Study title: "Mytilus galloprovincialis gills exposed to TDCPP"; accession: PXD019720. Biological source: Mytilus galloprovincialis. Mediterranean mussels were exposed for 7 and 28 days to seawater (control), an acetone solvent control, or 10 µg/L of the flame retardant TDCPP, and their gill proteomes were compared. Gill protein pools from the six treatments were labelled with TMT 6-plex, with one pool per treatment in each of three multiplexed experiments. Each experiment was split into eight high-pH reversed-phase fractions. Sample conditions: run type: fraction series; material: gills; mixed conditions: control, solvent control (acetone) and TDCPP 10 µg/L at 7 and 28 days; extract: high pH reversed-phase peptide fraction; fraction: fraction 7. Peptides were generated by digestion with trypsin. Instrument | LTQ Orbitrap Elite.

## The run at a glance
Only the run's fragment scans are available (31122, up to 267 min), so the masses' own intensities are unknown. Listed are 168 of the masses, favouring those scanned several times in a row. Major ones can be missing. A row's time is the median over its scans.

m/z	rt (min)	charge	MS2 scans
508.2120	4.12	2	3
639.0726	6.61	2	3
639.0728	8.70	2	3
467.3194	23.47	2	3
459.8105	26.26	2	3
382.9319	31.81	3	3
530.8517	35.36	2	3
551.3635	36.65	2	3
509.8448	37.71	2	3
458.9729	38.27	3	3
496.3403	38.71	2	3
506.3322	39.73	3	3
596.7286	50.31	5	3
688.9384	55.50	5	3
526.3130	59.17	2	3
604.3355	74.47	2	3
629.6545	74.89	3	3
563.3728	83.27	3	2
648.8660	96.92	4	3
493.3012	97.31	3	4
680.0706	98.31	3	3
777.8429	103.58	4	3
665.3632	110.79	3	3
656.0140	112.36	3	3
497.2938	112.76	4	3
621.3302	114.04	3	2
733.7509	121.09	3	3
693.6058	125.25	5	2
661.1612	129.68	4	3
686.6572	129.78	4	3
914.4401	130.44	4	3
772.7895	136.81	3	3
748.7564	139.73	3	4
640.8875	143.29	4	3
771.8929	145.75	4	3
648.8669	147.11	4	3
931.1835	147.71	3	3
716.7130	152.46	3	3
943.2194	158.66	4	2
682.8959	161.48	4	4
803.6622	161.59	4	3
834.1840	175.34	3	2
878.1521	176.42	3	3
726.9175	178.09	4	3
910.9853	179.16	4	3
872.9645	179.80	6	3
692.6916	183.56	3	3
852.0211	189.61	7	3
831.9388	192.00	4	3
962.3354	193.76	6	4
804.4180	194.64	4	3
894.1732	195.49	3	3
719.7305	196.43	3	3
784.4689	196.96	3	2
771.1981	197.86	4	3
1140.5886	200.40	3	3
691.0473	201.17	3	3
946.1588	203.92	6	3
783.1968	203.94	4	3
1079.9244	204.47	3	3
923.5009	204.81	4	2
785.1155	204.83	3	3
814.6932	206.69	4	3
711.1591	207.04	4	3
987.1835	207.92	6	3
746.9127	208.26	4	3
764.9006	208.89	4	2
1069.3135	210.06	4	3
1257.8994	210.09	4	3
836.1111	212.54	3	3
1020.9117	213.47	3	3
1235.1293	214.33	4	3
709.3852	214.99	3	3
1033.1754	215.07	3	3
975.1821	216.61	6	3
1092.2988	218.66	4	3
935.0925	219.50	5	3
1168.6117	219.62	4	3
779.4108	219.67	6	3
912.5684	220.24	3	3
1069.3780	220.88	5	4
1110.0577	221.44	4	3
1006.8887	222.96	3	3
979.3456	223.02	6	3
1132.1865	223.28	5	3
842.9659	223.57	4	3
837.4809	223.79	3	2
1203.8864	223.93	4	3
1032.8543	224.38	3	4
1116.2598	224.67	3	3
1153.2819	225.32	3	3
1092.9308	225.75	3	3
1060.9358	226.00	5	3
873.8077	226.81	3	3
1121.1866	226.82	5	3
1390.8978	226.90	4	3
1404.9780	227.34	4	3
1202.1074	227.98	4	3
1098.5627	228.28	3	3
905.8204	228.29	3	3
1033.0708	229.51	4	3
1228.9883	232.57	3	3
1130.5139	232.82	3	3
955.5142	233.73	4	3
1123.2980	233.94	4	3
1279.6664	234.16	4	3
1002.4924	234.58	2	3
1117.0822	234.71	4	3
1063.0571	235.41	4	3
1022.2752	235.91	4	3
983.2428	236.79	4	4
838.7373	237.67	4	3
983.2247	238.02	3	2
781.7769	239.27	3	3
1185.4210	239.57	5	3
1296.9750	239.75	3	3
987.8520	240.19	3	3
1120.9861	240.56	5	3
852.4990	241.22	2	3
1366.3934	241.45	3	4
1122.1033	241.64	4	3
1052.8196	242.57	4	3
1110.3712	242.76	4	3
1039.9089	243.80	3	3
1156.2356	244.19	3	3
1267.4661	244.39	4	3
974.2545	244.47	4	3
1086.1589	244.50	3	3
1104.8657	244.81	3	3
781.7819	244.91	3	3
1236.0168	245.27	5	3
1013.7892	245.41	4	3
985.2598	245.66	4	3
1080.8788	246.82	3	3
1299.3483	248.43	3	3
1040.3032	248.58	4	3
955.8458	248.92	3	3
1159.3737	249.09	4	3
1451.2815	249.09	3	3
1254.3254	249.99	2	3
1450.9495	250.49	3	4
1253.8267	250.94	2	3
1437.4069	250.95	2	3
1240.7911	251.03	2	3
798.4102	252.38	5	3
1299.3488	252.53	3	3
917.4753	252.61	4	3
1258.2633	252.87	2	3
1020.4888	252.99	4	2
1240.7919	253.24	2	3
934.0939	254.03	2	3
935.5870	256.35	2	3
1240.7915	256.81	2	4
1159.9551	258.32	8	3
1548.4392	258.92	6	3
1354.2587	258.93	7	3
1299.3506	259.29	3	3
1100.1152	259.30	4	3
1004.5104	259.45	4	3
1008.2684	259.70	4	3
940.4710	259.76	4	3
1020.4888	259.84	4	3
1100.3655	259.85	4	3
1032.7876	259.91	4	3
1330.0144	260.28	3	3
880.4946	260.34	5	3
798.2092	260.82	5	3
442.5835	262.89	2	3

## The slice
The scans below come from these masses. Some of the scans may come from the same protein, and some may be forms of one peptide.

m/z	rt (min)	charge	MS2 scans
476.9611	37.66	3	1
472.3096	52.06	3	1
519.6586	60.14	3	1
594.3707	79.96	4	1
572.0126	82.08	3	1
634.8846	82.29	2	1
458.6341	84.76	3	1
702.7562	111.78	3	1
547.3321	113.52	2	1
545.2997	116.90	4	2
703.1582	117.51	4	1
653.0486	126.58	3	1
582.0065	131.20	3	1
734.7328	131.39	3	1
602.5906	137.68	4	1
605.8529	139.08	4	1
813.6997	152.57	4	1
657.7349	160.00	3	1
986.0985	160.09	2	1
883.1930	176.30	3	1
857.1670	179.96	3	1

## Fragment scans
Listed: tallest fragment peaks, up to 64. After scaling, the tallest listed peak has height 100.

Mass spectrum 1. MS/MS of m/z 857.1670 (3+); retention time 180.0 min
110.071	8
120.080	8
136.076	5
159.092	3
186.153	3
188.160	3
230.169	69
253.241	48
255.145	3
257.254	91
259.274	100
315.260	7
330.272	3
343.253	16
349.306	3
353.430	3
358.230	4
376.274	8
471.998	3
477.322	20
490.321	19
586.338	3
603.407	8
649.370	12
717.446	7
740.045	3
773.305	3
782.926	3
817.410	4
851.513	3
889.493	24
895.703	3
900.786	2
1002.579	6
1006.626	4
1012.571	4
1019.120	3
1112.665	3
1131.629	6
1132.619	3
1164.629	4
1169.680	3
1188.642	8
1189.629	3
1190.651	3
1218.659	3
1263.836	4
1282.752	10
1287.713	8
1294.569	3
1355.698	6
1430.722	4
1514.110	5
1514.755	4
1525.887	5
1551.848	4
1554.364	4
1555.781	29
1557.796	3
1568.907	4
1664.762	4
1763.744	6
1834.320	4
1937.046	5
Ion assignments: {"Imm-F": 120.080, "Imm-Y": 136.076, "whole tag": 230.169, "a1": 315.260, "b1": 343.253, "y1": 376.274, "y2": 477.322, "b2": 490.321, "b3": 603.407, "y4": 649.370, "b4": 717.446, "b6": 889.493, "b7": 1002.579, "y5": 1006.626, "b8": 1131.629, "y6": 1169.680, "b9": 1188.642, "b10": 1287.713}
What it could be:
- (tmt)-LFLNGDLEGVLYK(tmt)GDTK(tmt) 0.99

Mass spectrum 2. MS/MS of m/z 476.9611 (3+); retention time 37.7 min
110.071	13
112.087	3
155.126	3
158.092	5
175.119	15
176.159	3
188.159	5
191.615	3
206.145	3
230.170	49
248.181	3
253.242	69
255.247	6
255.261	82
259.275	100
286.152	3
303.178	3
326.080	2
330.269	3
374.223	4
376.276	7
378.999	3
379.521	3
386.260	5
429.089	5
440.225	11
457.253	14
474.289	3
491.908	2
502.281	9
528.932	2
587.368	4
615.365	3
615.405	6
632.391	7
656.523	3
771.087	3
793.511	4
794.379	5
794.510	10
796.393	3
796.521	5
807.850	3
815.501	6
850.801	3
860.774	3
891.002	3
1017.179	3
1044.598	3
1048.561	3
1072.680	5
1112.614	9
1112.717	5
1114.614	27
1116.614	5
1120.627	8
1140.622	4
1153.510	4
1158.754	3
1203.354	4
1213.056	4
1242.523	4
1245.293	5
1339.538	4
Ion assignments: {"Imm-R-NH3": 112.087, "y1-NH3": 158.092, "y1": 175.119, "whole tag": 230.170, "y2-NH3": 286.152, "y2": 303.178, "b2": 374.223, "y4-NH3": 440.225, "y4": 457.253, "a3": 474.289, "b3": 502.281, "a4": 587.368, "b4": 615.365}
What it could be:
- (tmt)-SGQLK(tmt)PGQR 0.90

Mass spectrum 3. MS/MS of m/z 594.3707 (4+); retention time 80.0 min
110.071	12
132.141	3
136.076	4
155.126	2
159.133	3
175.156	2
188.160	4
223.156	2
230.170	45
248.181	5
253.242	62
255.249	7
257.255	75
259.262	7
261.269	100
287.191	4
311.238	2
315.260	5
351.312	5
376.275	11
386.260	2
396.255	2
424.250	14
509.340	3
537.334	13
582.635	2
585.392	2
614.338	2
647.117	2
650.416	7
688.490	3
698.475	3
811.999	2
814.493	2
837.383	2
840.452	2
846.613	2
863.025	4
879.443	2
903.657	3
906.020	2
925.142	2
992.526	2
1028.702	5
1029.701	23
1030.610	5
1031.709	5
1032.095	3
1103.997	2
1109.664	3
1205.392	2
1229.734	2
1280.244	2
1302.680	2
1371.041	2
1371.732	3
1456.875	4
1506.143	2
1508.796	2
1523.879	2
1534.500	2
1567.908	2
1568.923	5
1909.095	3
Ion assignments: {"Imm-H": 110.071, "Imm-Y": 136.076, "whole tag": 230.170, "b1": 287.191, "y1": 376.275, "a2": 396.255, "b2": 424.250, "a3": 509.340, "b3": 537.334, "b4": 650.416, "y3": 846.613, "y8^2+": 863.025}
What it could be:
- (tmt)-GHILYNK(tmt)EDIK(tmt)K(tmt) 0.90

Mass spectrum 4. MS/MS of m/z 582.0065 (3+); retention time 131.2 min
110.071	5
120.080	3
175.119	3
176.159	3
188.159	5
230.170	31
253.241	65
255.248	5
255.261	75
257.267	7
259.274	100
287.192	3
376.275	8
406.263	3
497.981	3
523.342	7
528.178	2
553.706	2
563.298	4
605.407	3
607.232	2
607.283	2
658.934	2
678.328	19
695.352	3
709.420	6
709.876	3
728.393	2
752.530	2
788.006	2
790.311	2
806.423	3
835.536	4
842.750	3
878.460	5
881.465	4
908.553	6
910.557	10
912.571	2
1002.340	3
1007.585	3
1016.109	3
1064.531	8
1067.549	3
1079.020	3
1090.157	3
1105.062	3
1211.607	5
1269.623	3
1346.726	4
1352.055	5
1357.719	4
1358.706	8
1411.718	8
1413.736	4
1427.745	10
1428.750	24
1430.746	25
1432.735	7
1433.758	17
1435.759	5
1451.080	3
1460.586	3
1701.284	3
Ion assignments: {"Imm-F": 120.080, "whole tag": 230.170, "b1": 287.192, "y1": 376.275, "a2": 406.263, "y2": 523.342, "b3": 563.298, "b4": 678.328, "y3": 709.420}
What it could be:
- (tmt)-GFEDK(tmt)WFK(tmt) 0.90

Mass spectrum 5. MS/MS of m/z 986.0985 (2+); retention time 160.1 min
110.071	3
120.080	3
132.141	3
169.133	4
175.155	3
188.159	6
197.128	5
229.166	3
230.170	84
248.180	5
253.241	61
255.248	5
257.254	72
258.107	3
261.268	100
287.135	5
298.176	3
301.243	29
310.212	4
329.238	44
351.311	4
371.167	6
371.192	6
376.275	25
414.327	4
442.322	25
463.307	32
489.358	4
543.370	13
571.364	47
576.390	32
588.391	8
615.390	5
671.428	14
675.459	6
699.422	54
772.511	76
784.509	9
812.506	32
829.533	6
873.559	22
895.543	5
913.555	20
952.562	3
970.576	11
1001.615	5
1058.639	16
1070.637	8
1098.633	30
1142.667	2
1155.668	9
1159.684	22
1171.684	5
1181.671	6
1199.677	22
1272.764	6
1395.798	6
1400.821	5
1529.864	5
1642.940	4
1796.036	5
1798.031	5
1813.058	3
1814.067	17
Ion assignments: {"internal PV-CO": 169.133, "internal PV": 197.128, "whole tag": 230.170, "internal EQ": 258.107, "internal TGQ": 287.135, "internal TPV": 298.176, "a1": 301.243, "internal PVL": 310.212, "b1": 329.238, "internal LEQ": 371.192, "y1": 376.275, "a2": 414.327, "b2": 442.322, "y2": 463.307, "a3": 543.370, "b3": 571.364, "y3": 576.390, "a4": 671.428, "y4": 675.459, "b4": 699.422, "y5": 772.511, "a5": 784.509, "b5": 812.506, "y6": 873.559, "b6-H2O": 895.543, "b6": 913.555, "b7-H2O": 952.562, "b7": 970.576, "y7": 1001.615, "y8": 1058.639, "a8": 1070.637, "b8": 1098.633, "y9-NH3": 1142.667, "y9": 1159.684, "a9": 1171.684, "b9-H2O": 1181.671, "b9": 1199.677, "y10": 1272.764, "b11": 1395.798, "y11": 1400.821, "y12": 1529.864, "y13": 1642.940}
What it could be:
- (tmt)-VLEQLTGQTPVLSK(tmt) 0.99

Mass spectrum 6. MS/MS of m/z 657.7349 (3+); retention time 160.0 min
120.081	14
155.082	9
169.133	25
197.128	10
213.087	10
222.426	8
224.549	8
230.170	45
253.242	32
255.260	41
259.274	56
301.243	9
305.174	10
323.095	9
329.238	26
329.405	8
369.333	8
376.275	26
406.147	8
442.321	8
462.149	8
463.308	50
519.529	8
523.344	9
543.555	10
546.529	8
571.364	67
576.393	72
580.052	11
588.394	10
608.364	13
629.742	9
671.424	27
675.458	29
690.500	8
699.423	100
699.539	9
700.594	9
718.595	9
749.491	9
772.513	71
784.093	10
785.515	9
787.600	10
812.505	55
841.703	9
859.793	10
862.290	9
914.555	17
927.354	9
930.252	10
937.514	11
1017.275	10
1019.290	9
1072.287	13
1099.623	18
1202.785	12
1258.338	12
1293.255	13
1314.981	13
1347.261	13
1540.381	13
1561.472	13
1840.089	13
Same neutral mass as scan 5, at another charge and at about the same time. Recurring here: scan 5's b3, b4, b5, y1, y2, y3, y4 and y5.
Ion assignments: {"internal PV-CO": 169.133, "internal PV": 197.128, "whole tag": 230.170, "a1": 301.243, "b1": 329.238, "y1": 376.275, "b2": 442.321, "y2": 463.308, "b3": 571.364, "y3": 576.393, "a4": 671.424, "y4": 675.458, "b4": 699.423, "y5": 772.513, "b5": 812.505}
What it could be:
- (tmt)-VLEQLTGQTPVLSK(tmt) 0.99

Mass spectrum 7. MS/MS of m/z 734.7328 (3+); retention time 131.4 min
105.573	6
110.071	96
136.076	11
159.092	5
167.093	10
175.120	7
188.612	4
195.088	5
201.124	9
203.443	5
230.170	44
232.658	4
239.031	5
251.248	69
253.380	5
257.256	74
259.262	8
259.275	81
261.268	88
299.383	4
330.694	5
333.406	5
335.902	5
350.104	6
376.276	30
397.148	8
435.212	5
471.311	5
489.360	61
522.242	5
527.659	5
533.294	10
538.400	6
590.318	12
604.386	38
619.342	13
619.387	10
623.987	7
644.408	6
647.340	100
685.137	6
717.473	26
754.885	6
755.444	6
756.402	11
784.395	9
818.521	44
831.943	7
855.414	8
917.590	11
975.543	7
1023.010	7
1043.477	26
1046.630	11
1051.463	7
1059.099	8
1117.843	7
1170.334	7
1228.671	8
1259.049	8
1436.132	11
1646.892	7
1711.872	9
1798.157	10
Ion assignments: {"Imm-H": 110.071, "internal GH-CO": 167.093, "internal GH": 195.088, "internal VT": 201.124, "whole tag": 230.170, "y1": 376.276, "internal HGSD": 397.148, "y2": 489.360, "b9^2+": 522.242, "b3": 533.294, "b4": 590.318, "y3": 604.386, "a5": 619.342, "b5": 647.340, "y4": 717.473, "a6": 756.402, "b6": 784.395, "y5": 818.521, "y6": 917.590, "b9": 1043.477, "y7": 1046.630}
What it could be:
- (tmt)-MTAGGHGSDIEVTLDLK(tmt) 0.99

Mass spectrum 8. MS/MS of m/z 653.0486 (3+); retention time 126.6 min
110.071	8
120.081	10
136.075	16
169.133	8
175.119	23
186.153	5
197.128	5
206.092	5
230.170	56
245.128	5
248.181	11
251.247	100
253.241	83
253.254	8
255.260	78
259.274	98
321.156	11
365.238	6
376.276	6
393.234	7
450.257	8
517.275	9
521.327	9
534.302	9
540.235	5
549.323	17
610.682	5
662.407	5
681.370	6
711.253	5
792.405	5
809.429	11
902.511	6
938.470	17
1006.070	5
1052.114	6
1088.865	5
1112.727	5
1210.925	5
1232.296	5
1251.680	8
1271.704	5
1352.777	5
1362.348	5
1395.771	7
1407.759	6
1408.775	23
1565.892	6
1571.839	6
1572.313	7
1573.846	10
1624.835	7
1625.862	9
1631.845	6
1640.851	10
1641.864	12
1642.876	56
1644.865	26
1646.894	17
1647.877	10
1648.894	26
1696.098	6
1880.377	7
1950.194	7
Ion assignments: {"Imm-F": 120.081, "Imm-Y": 136.075, "y1": 175.119, "whole tag": 230.170, "y2-NH3": 321.156, "a1": 365.238, "b1": 393.234, "b2": 450.257, "y4-NH3": 517.275, "a3": 521.327, "y4": 534.302, "b3": 549.323, "b4": 662.407, "y5": 681.370, "y6-NH3": 792.405, "y6": 809.429, "y7": 938.470}
What it could be:
- (tmt)-YGVIK(tmt)EQFPVYR 0.99

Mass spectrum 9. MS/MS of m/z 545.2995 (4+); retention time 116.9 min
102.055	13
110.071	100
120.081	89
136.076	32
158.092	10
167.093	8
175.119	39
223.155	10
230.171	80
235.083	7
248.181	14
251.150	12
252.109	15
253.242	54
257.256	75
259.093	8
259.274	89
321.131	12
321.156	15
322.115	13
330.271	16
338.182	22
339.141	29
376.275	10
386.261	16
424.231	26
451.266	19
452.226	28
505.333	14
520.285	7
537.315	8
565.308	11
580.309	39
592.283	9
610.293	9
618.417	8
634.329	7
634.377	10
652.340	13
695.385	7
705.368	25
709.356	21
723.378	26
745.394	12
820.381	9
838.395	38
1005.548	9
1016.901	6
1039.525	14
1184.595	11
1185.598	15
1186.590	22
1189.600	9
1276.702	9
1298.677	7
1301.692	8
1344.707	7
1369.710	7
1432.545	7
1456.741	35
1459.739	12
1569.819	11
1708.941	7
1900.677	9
Ion assignments: {"Imm-E": 102.055, "Imm-H": 110.071, "Imm-F": 120.081, "Imm-Y": 136.076, "y1-NH3": 158.092, "y1": 175.119, "internal HL-CO": 223.155, "whole tag": 230.171, "internal HL": 251.150, "internal NH": 252.109, "internal EE": 259.093, "internal SNH-H2O": 321.131, "y2-NH3": 321.156, "y2": 338.182, "internal SNH": 339.141, "a4": 424.231, "y3": 451.266, "b4": 452.226, "internal FK(tmt)": 505.333, "a5": 537.315, "b5": 565.308, "y4": 580.309, "internal LFK(tmt)": 618.417, "b6-H2O": 634.329, "internal FK(tmt)E": 634.377, "b6": 652.340, "a7": 695.385, "b7-H2O": 705.368, "y5": 709.356, "b7": 723.378, "internal K(tmt)EEE": 745.394, "y6-H2O": 820.381, "y6": 838.395, "y12-H2O": 1708.941}
What it could be:
- LSNHLSALFK(tmt)EEELYR 0.99

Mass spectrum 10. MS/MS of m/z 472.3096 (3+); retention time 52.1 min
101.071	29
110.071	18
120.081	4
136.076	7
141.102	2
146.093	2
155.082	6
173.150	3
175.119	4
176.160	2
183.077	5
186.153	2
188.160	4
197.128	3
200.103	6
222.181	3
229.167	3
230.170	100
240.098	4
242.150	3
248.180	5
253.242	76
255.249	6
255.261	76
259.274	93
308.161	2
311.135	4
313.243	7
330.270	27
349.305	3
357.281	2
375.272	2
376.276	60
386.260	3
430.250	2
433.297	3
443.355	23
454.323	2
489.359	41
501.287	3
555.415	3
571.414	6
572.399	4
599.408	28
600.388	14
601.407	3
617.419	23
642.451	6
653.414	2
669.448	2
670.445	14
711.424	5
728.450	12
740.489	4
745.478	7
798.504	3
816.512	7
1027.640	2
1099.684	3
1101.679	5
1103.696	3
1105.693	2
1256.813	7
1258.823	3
Ion assignments: {"Imm-Q": 101.071, "whole tag": 230.170, "a1": 330.270, "y1": 376.276, "a2": 443.355, "b2-NH3": 454.323, "y2": 489.359, "a3": 571.414, "b3": 599.408, "y3-NH3": 600.388, "y3": 617.419, "a4": 642.451, "b4-NH3": 653.414, "b4": 670.445, "y4-NH3": 728.450, "y4": 745.478, "b5": 798.504, "y5": 816.512}
What it could be:
- (tmt)-KLQAQQLK(tmt) 0.45
- K(tmt)LQAQQLK(tmt) 0.20
- K(tmt)LQAQQIK(tmt) 0.20

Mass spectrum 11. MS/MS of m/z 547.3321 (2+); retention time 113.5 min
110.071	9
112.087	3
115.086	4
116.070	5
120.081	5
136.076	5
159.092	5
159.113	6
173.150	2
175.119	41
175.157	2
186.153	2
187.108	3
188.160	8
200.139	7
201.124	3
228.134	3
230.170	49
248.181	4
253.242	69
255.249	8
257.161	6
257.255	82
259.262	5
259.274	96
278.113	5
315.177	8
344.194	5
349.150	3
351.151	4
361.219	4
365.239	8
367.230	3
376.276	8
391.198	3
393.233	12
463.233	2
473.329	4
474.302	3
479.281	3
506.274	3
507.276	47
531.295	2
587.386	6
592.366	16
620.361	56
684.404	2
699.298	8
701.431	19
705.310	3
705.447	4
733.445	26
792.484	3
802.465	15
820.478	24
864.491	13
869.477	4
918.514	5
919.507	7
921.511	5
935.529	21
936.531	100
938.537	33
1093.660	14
Ion assignments: {"Imm-R-NH3": 112.087, "Imm-Y": 136.076, "y1": 175.119, "whole tag": 230.170, "y2-NH3": 257.161, "y3-NH3": 344.194, "y3": 361.219, "a1": 365.239, "b1": 393.233, "y4": 474.302, "a2": 479.281, "b2": 507.276, "y5": 587.386, "a3": 592.366, "b3": 620.361, "y6-NH3": 684.404, "y6": 701.431, "a4": 705.447, "b4": 733.445, "a5": 792.484, "b5-H2O": 802.465, "b5": 820.478, "prec": 1093.660}
What it could be:
- (tmt)-YNLLSVR 0.99

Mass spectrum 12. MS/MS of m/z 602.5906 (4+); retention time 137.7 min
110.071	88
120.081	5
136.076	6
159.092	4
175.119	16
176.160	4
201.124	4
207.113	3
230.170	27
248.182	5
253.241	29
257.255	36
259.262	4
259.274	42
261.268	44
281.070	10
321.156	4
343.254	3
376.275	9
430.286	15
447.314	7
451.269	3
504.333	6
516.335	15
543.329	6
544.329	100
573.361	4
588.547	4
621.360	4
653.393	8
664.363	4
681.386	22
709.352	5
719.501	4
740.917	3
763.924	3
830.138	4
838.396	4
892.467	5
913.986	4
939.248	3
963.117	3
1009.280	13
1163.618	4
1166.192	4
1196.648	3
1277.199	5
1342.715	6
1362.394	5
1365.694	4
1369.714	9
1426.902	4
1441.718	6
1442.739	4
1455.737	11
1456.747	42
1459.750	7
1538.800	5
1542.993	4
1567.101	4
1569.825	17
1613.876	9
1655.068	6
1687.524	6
Against scan 9, this peptide measures about 229.16 Da heavier. The peaks in common include that scan's y1, y3, y5 and y6. Moved by the same mass: that scan's b4 to 681.386.
Ion assignments: {"Imm-H": 110.071, "Imm-F": 120.081, "Imm-Y": 136.076, "y1": 175.119, "internal LS": 201.124, "whole tag": 230.170, "y2-NH3": 321.156, "b1": 343.254, "b2": 430.286, "y3": 451.269, "a3": 516.335, "b3": 544.329, "a4": 653.393, "b4-NH3": 664.363, "b4": 681.386, "y5": 709.352, "y10^2+": 763.924, "y6": 838.396, "y8": 1342.715, "y11": 1613.876}
What it could be:
- (tmt)-LSNHLSALFK(tmt)EEELYR 0.99

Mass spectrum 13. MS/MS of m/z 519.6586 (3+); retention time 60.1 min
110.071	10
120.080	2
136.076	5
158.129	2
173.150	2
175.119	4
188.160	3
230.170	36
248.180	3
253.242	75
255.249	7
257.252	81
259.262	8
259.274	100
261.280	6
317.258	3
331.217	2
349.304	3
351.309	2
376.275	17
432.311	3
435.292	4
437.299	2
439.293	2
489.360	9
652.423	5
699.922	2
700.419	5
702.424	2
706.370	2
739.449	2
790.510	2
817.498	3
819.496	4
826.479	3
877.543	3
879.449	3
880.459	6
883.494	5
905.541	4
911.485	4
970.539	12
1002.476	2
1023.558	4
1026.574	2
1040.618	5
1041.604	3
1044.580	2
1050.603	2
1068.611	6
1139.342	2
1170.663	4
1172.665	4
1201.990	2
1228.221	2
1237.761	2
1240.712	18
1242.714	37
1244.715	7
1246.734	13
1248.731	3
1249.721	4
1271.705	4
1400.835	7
Ion assignments: {"Imm-Y": 136.076, "whole tag": 230.170, "y1": 376.275, "y2": 489.360, "y3": 652.423, "y4": 739.449, "y5": 826.479, "y6": 883.494, "b5": 905.541, "y7": 970.539, "a6": 1040.618, "b6-H2O": 1050.603, "b6": 1068.611}
What it could be:
- (tmt)-K(tmt)SGSSYIK(tmt) 0.90

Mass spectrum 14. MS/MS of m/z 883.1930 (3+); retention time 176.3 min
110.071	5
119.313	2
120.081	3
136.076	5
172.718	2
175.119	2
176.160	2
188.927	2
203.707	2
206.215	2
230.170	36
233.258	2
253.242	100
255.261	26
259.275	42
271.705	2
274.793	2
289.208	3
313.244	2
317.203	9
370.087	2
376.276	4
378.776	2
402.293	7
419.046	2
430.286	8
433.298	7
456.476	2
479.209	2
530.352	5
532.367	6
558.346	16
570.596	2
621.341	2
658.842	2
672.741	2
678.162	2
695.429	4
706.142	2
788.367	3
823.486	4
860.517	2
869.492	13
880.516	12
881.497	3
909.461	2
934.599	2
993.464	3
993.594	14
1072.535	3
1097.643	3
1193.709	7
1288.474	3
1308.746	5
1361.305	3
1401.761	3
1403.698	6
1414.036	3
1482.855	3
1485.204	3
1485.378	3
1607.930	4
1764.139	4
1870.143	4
Ion assignments: {"Imm-Y": 136.076, "whole tag": 230.170, "a1": 289.208, "b1": 317.203, "y1": 376.276, "a2": 402.293, "b2": 430.286, "y2": 433.298, "a3": 530.352, "y3": 532.367, "b3": 558.346, "y4": 695.429, "y5": 823.486, "b6": 869.492, "y6": 880.516, "y7": 993.594, "y9": 1193.709, "y10": 1308.746}
What it could be:
- (tmt)-SIQPVDIK(tmt)DTVLGQYVGK(tmt) 0.99

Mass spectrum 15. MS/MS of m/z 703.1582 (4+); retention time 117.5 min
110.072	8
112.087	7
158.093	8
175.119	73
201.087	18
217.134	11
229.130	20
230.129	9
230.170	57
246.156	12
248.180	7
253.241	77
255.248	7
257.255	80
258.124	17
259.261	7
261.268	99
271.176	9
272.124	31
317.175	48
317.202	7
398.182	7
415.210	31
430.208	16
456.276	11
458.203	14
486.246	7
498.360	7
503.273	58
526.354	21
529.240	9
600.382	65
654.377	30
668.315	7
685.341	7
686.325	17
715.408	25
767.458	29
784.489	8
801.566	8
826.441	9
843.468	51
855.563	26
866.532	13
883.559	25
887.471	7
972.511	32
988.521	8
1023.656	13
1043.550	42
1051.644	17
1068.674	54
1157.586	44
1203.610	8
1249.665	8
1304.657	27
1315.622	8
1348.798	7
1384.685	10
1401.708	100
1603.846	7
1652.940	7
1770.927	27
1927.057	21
Ion assignments: {"Imm-R-NH3": 112.087, "y1-NH3": 158.093, "y1": 175.119, "internal AE": 201.087, "whole tag": 230.170, "y2-NH3": 271.176, "b1": 317.202, "internal PFNA": 430.208, "b2-NH3": 456.276, "internal PAK(tmt)": 526.354, "y5": 600.382, "b4-NH3": 654.377, "y6": 715.408, "b5-NH3": 767.458, "b5": 784.489, "y7-NH3": 826.441, "y7": 843.468, "a6": 855.563, "b6-NH3": 866.532, "b6": 883.559, "y8": 972.511, "a8": 1023.656, "y9": 1043.550, "b8": 1051.644, "y10": 1157.586, "y11": 1304.657, "y12-NH3": 1384.685, "y12": 1401.708, "y15": 1927.057}
What it could be:
- (tmt)-SRPTIVPAK(tmt)PFNAEQDAQILR 0.99

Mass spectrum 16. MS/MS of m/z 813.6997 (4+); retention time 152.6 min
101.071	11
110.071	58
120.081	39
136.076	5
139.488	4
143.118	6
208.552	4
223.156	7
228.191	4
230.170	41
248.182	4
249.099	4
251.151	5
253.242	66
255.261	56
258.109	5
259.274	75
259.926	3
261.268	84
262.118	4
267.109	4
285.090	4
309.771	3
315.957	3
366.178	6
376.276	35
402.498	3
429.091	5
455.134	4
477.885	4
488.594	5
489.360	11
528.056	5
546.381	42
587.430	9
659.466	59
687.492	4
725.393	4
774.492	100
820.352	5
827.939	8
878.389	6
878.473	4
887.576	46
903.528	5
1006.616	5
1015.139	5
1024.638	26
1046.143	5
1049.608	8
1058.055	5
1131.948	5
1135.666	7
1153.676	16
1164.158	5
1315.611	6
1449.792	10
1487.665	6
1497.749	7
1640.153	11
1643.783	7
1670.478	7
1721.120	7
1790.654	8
Ion assignments: {"Imm-Q": 101.071, "Imm-H": 110.071, "Imm-F": 120.081, "internal HI-CO": 223.156, "whole tag": 230.170, "internal EH-H2O": 249.099, "internal HI": 251.151, "internal QE": 258.109, "internal NF": 262.118, "internal EH": 267.109, "internal HID": 366.178, "y1": 376.276, "y2": 489.360, "y3": 546.381, "b1": 587.430, "y4": 659.466, "b9^2+": 725.393, "y5": 774.492, "y6": 887.576, "y7-H2O": 1006.616, "y7": 1024.638, "b5": 1049.608, "y8-H2O": 1135.666, "y8": 1153.676, "b9": 1449.792}
What it could be:
- (tmt)-K(tmt)NNFSQTGNFGFGIQEHIDLGIK(tmt) 0.99

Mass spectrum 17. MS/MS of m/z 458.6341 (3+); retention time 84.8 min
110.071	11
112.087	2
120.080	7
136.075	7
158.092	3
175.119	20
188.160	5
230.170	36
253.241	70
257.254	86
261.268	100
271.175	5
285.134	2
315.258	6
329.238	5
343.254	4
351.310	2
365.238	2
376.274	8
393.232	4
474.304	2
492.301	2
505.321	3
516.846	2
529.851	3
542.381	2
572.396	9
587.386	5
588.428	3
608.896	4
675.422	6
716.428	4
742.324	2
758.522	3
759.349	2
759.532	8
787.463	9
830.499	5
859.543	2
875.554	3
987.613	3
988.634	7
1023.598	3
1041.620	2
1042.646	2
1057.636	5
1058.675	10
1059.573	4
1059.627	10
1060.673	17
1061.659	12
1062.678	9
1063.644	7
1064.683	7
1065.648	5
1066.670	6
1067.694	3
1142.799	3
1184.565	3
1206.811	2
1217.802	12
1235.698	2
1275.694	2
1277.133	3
Ion assignments: {"Imm-R-NH3": 112.087, "y1-NH3": 158.092, "y1": 175.119, "whole tag": 230.170, "y2-NH3": 271.175, "y4": 474.304, "y5": 587.386, "y6": 716.428, "y7": 787.463, "b5": 987.613}
What it could be:
- (tmt)-K(tmt)AELSVLR 0.90

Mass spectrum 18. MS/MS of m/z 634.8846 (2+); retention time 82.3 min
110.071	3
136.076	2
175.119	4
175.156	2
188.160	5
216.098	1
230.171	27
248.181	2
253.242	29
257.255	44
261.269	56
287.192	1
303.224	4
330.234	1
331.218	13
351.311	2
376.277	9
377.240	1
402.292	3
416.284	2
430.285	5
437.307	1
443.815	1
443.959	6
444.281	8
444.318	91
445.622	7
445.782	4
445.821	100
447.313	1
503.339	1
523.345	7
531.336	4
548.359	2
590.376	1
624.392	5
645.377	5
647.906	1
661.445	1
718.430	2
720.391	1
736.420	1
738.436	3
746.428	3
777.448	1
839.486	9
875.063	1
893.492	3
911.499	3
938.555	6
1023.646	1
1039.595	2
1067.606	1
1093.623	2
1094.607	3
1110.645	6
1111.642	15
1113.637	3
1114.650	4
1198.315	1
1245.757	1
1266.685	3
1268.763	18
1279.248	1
Ion assignments: {"whole tag": 230.171, "a1": 303.224, "b1": 331.218, "y1": 376.277, "a2": 402.292, "b2": 430.285, "a3": 503.339, "y2": 523.345, "b3": 531.336, "y3": 624.392, "b4": 645.377, "a5": 718.430, "y4": 738.436, "b5": 746.428, "y5": 839.486, "b6": 893.492, "y6": 938.555, "prec": 1268.763}
What it could be:
- (tmt)-TVTNTFK(tmt) 0.90

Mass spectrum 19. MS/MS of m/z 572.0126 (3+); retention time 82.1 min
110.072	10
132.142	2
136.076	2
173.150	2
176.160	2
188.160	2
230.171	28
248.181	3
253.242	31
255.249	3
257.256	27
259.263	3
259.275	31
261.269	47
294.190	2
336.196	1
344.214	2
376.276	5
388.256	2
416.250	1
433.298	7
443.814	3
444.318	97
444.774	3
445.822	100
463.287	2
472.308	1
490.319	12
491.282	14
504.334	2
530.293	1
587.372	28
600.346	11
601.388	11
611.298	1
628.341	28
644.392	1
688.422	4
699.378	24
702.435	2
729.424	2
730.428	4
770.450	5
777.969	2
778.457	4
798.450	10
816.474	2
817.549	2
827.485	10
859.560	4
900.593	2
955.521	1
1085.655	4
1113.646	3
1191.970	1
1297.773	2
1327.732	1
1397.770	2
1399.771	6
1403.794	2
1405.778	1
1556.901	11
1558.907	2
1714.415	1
Ion assignments: {"whole tag": 230.171, "y1": 376.276, "a1": 388.256, "b1": 416.250, "y2": 433.298, "y3": 504.334, "b2": 530.293, "y4": 601.388, "y5": 730.428, "y6": 827.485, "a3": 859.560, "b5": 1113.646}
What it could be:
- (tmt)-WNK(tmt)PEPAGK(tmt) 0.90
Likely co-fragmented peptide: (tmt)-NFHAVVQTPGGK(tmt), 3+, precursor 571.67. Ions: y3 490.319, b2 491.282, y4 587.372, b3 628.341, y5 688.422, b4 699.378, b5 798.450, y6 816.474, y9 1085.655

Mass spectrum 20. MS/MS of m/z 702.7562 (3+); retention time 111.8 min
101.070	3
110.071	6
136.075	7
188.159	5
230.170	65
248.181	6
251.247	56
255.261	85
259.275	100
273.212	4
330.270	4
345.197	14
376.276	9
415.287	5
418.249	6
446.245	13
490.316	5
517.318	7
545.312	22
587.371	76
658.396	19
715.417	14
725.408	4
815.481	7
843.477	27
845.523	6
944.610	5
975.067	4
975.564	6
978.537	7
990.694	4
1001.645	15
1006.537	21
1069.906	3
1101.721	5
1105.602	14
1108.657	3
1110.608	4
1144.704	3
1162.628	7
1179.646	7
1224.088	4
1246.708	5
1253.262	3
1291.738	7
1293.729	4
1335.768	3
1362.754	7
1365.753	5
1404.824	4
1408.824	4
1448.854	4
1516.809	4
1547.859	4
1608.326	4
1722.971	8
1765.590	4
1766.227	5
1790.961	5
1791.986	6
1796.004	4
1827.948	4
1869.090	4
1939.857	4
Ion assignments: {"Imm-Q": 101.070, "Imm-Y": 136.075, "whole tag": 230.170, "b1": 345.197, "y1": 376.276, "y2-H2O": 415.287, "a2": 418.249, "b2": 446.245, "y3": 490.316, "a3": 517.318, "b3": 545.312, "y4": 587.371, "b4": 658.396, "b5": 715.417, "a6": 815.481, "b6": 843.477, "a7": 978.537, "y6": 1001.645, "b7": 1006.537, "b8": 1105.602, "b9": 1162.628, "y10": 1448.854}
What it could be:
- (tmt)-DTVLGQYVGK(tmt)PGGK(tmt) 0.99

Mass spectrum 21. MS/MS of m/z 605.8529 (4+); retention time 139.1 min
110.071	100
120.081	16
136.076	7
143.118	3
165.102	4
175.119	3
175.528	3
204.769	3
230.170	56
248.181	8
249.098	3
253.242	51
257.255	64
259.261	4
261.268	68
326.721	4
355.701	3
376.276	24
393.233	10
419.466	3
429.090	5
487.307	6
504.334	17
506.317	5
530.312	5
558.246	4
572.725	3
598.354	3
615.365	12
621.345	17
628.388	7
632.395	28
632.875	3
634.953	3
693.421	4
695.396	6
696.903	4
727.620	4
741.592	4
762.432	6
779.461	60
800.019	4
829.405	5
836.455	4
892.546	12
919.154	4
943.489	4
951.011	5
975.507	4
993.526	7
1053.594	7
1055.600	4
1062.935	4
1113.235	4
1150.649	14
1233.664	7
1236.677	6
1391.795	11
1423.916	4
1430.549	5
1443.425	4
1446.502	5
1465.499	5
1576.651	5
Ion assignments: {"Imm-H": 110.071, "Imm-F": 120.081, "Imm-Y": 136.076, "whole tag": 230.170, "y1": 376.276, "b1": 393.233, "y2-NH3": 487.307, "y2": 504.334, "b2": 506.317, "internal DGK(tmt)": 530.312, "y3-NH3": 615.365, "b3": 621.345, "y3": 632.395, "y4-NH3": 762.432, "y4": 779.461, "y5": 892.546, "b6": 1150.649, "b8": 1391.795}
What it could be:
- (tmt)-YIDGK(tmt)DLQHIFQQK(tmt) 0.99

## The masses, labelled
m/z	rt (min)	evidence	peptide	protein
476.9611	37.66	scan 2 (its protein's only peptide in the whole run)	(tmt)-SGQLK(tmt)PGQR	Msx2-interacting protein (A0A8B6HMX2) (rests on one peptide)
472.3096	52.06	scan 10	(tmt)-KLQAQQLK(tmt) (site uncertain)	ATP synthase F1 subunit epsilon (A0A8B6EGJ2)
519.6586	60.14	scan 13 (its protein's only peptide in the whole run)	(tmt)-K(tmt)SGSSYIK(tmt)	Ganglioside GM2 activator (A0A8B6EEW7) (rests on one peptide)
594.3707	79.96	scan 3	(tmt)-GHILYNK(tmt)EDIK(tmt)K(tmt)	p24 family protein delta-1 (A0A8B6EG22)
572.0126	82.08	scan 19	(tmt)-WNK(tmt)PEPAGK(tmt)	Glucose-6-phosphate 1-dehydrogenase (A0A8B6F177)
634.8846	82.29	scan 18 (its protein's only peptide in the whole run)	(tmt)-TVTNTFK(tmt)	Lysosomal Pro-X carboxypeptidase (A0A8B6F9C7) (rests on one peptide)
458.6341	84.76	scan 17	(tmt)-K(tmt)AELSVLR	Sorting nexin-2 (A0A8B6DEG7)
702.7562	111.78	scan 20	(tmt)-DTVLGQYVGK(tmt)PGGK(tmt)	Glucose-6-phosphate 1-dehydrogenase (A0A8B6F177)
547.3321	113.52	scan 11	(tmt)-YNLLSVR	SEA domain-containing protein (A0A8B6GMY8)
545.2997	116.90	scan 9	LSNHLSALFK(tmt)EEELYR	Glucose-6-phosphate 1-dehydrogenase (A0A8B6F177)
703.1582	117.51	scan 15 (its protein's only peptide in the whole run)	(tmt)-SRPTIVPAK(tmt)PFNAEQDAQILR	Annexin (A0A8B6HK48) (rests on one peptide)
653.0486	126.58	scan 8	(tmt)-YGVIK(tmt)EQFPVYR	Endoplasmic reticulum resident protein 29 (A0A8B6FHR2)
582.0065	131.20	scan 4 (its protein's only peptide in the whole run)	(tmt)-GFEDK(tmt)WFK(tmt)	PH domain-containing protein (A0A8B6BZ80) (rests on one peptide)
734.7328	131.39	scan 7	(tmt)-MTAGGHGSDIEVTLDLK(tmt)	p24 family protein delta-1 (A0A8B6EG22)
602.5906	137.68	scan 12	(tmt)-LSNHLSALFK(tmt)EEELYR	Glucose-6-phosphate 1-dehydrogenase (A0A8B6F177)
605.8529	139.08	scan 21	(tmt)-YIDGK(tmt)DLQHIFQQK(tmt)	SEA domain-containing protein (A0A8B6GMY8)
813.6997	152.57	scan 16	(tmt)-K(tmt)NNFSQTGNFGFGIQEHIDLGIK(tmt)	Large subunit ribosomal protein L11e (A0A8B6DFD0)
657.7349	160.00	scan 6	(tmt)-VLEQLTGQTPVLSK(tmt)	Large subunit ribosomal protein L11e (A0A8B6DFD0)
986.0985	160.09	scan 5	(tmt)-VLEQLTGQTPVLSK(tmt)	Large subunit ribosomal protein L11e (A0A8B6DFD0)
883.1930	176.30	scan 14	(tmt)-SIQPVDIK(tmt)DTVLGQYVGK(tmt)	Glucose-6-phosphate 1-dehydrogenase (A0A8B6F177)
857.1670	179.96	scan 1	(tmt)-LFLNGDLEGVLYK(tmt)GDTK(tmt)	Endoplasmic reticulum resident protein 29 (A0A8B6FHR2)

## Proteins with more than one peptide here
- Scans 1 and 8: 2 peptides of Endoplasmic reticulum resident protein 29 (MGAL_10B002933, A0A8B6FHR2). These scans cover residues 99-127 of its 257 residues.
- Scans 3 and 7: 2 peptides of p24 family protein delta-1 (MGAL_10B083704, A0A8B6EG22). These scans cover residues 66-77 and 98-114 of its 206 residues.
- Scans 5, 6 and 16: 2 peptides of Large subunit ribosomal protein L11e (MGAL_10B041348, A0A8B6DFD0). These scans cover residues 38-51 and 95-117 of its 177 residues.
- Scans 9, 12, 14, 19 and 20: 4 peptides of Glucose-6-phosphate 1-dehydrogenase (MGAL_10B052569, A0A8B6F177). These scans cover residues 215-230, 326-347 and 542-550 of its 551 residues.
- Scans 11 and 21: 2 peptides of SEA domain-containing protein (MGAL_10B007096, A0A8B6GMY8). These scans cover residues 74-80 and 103-116 of its 650 residues.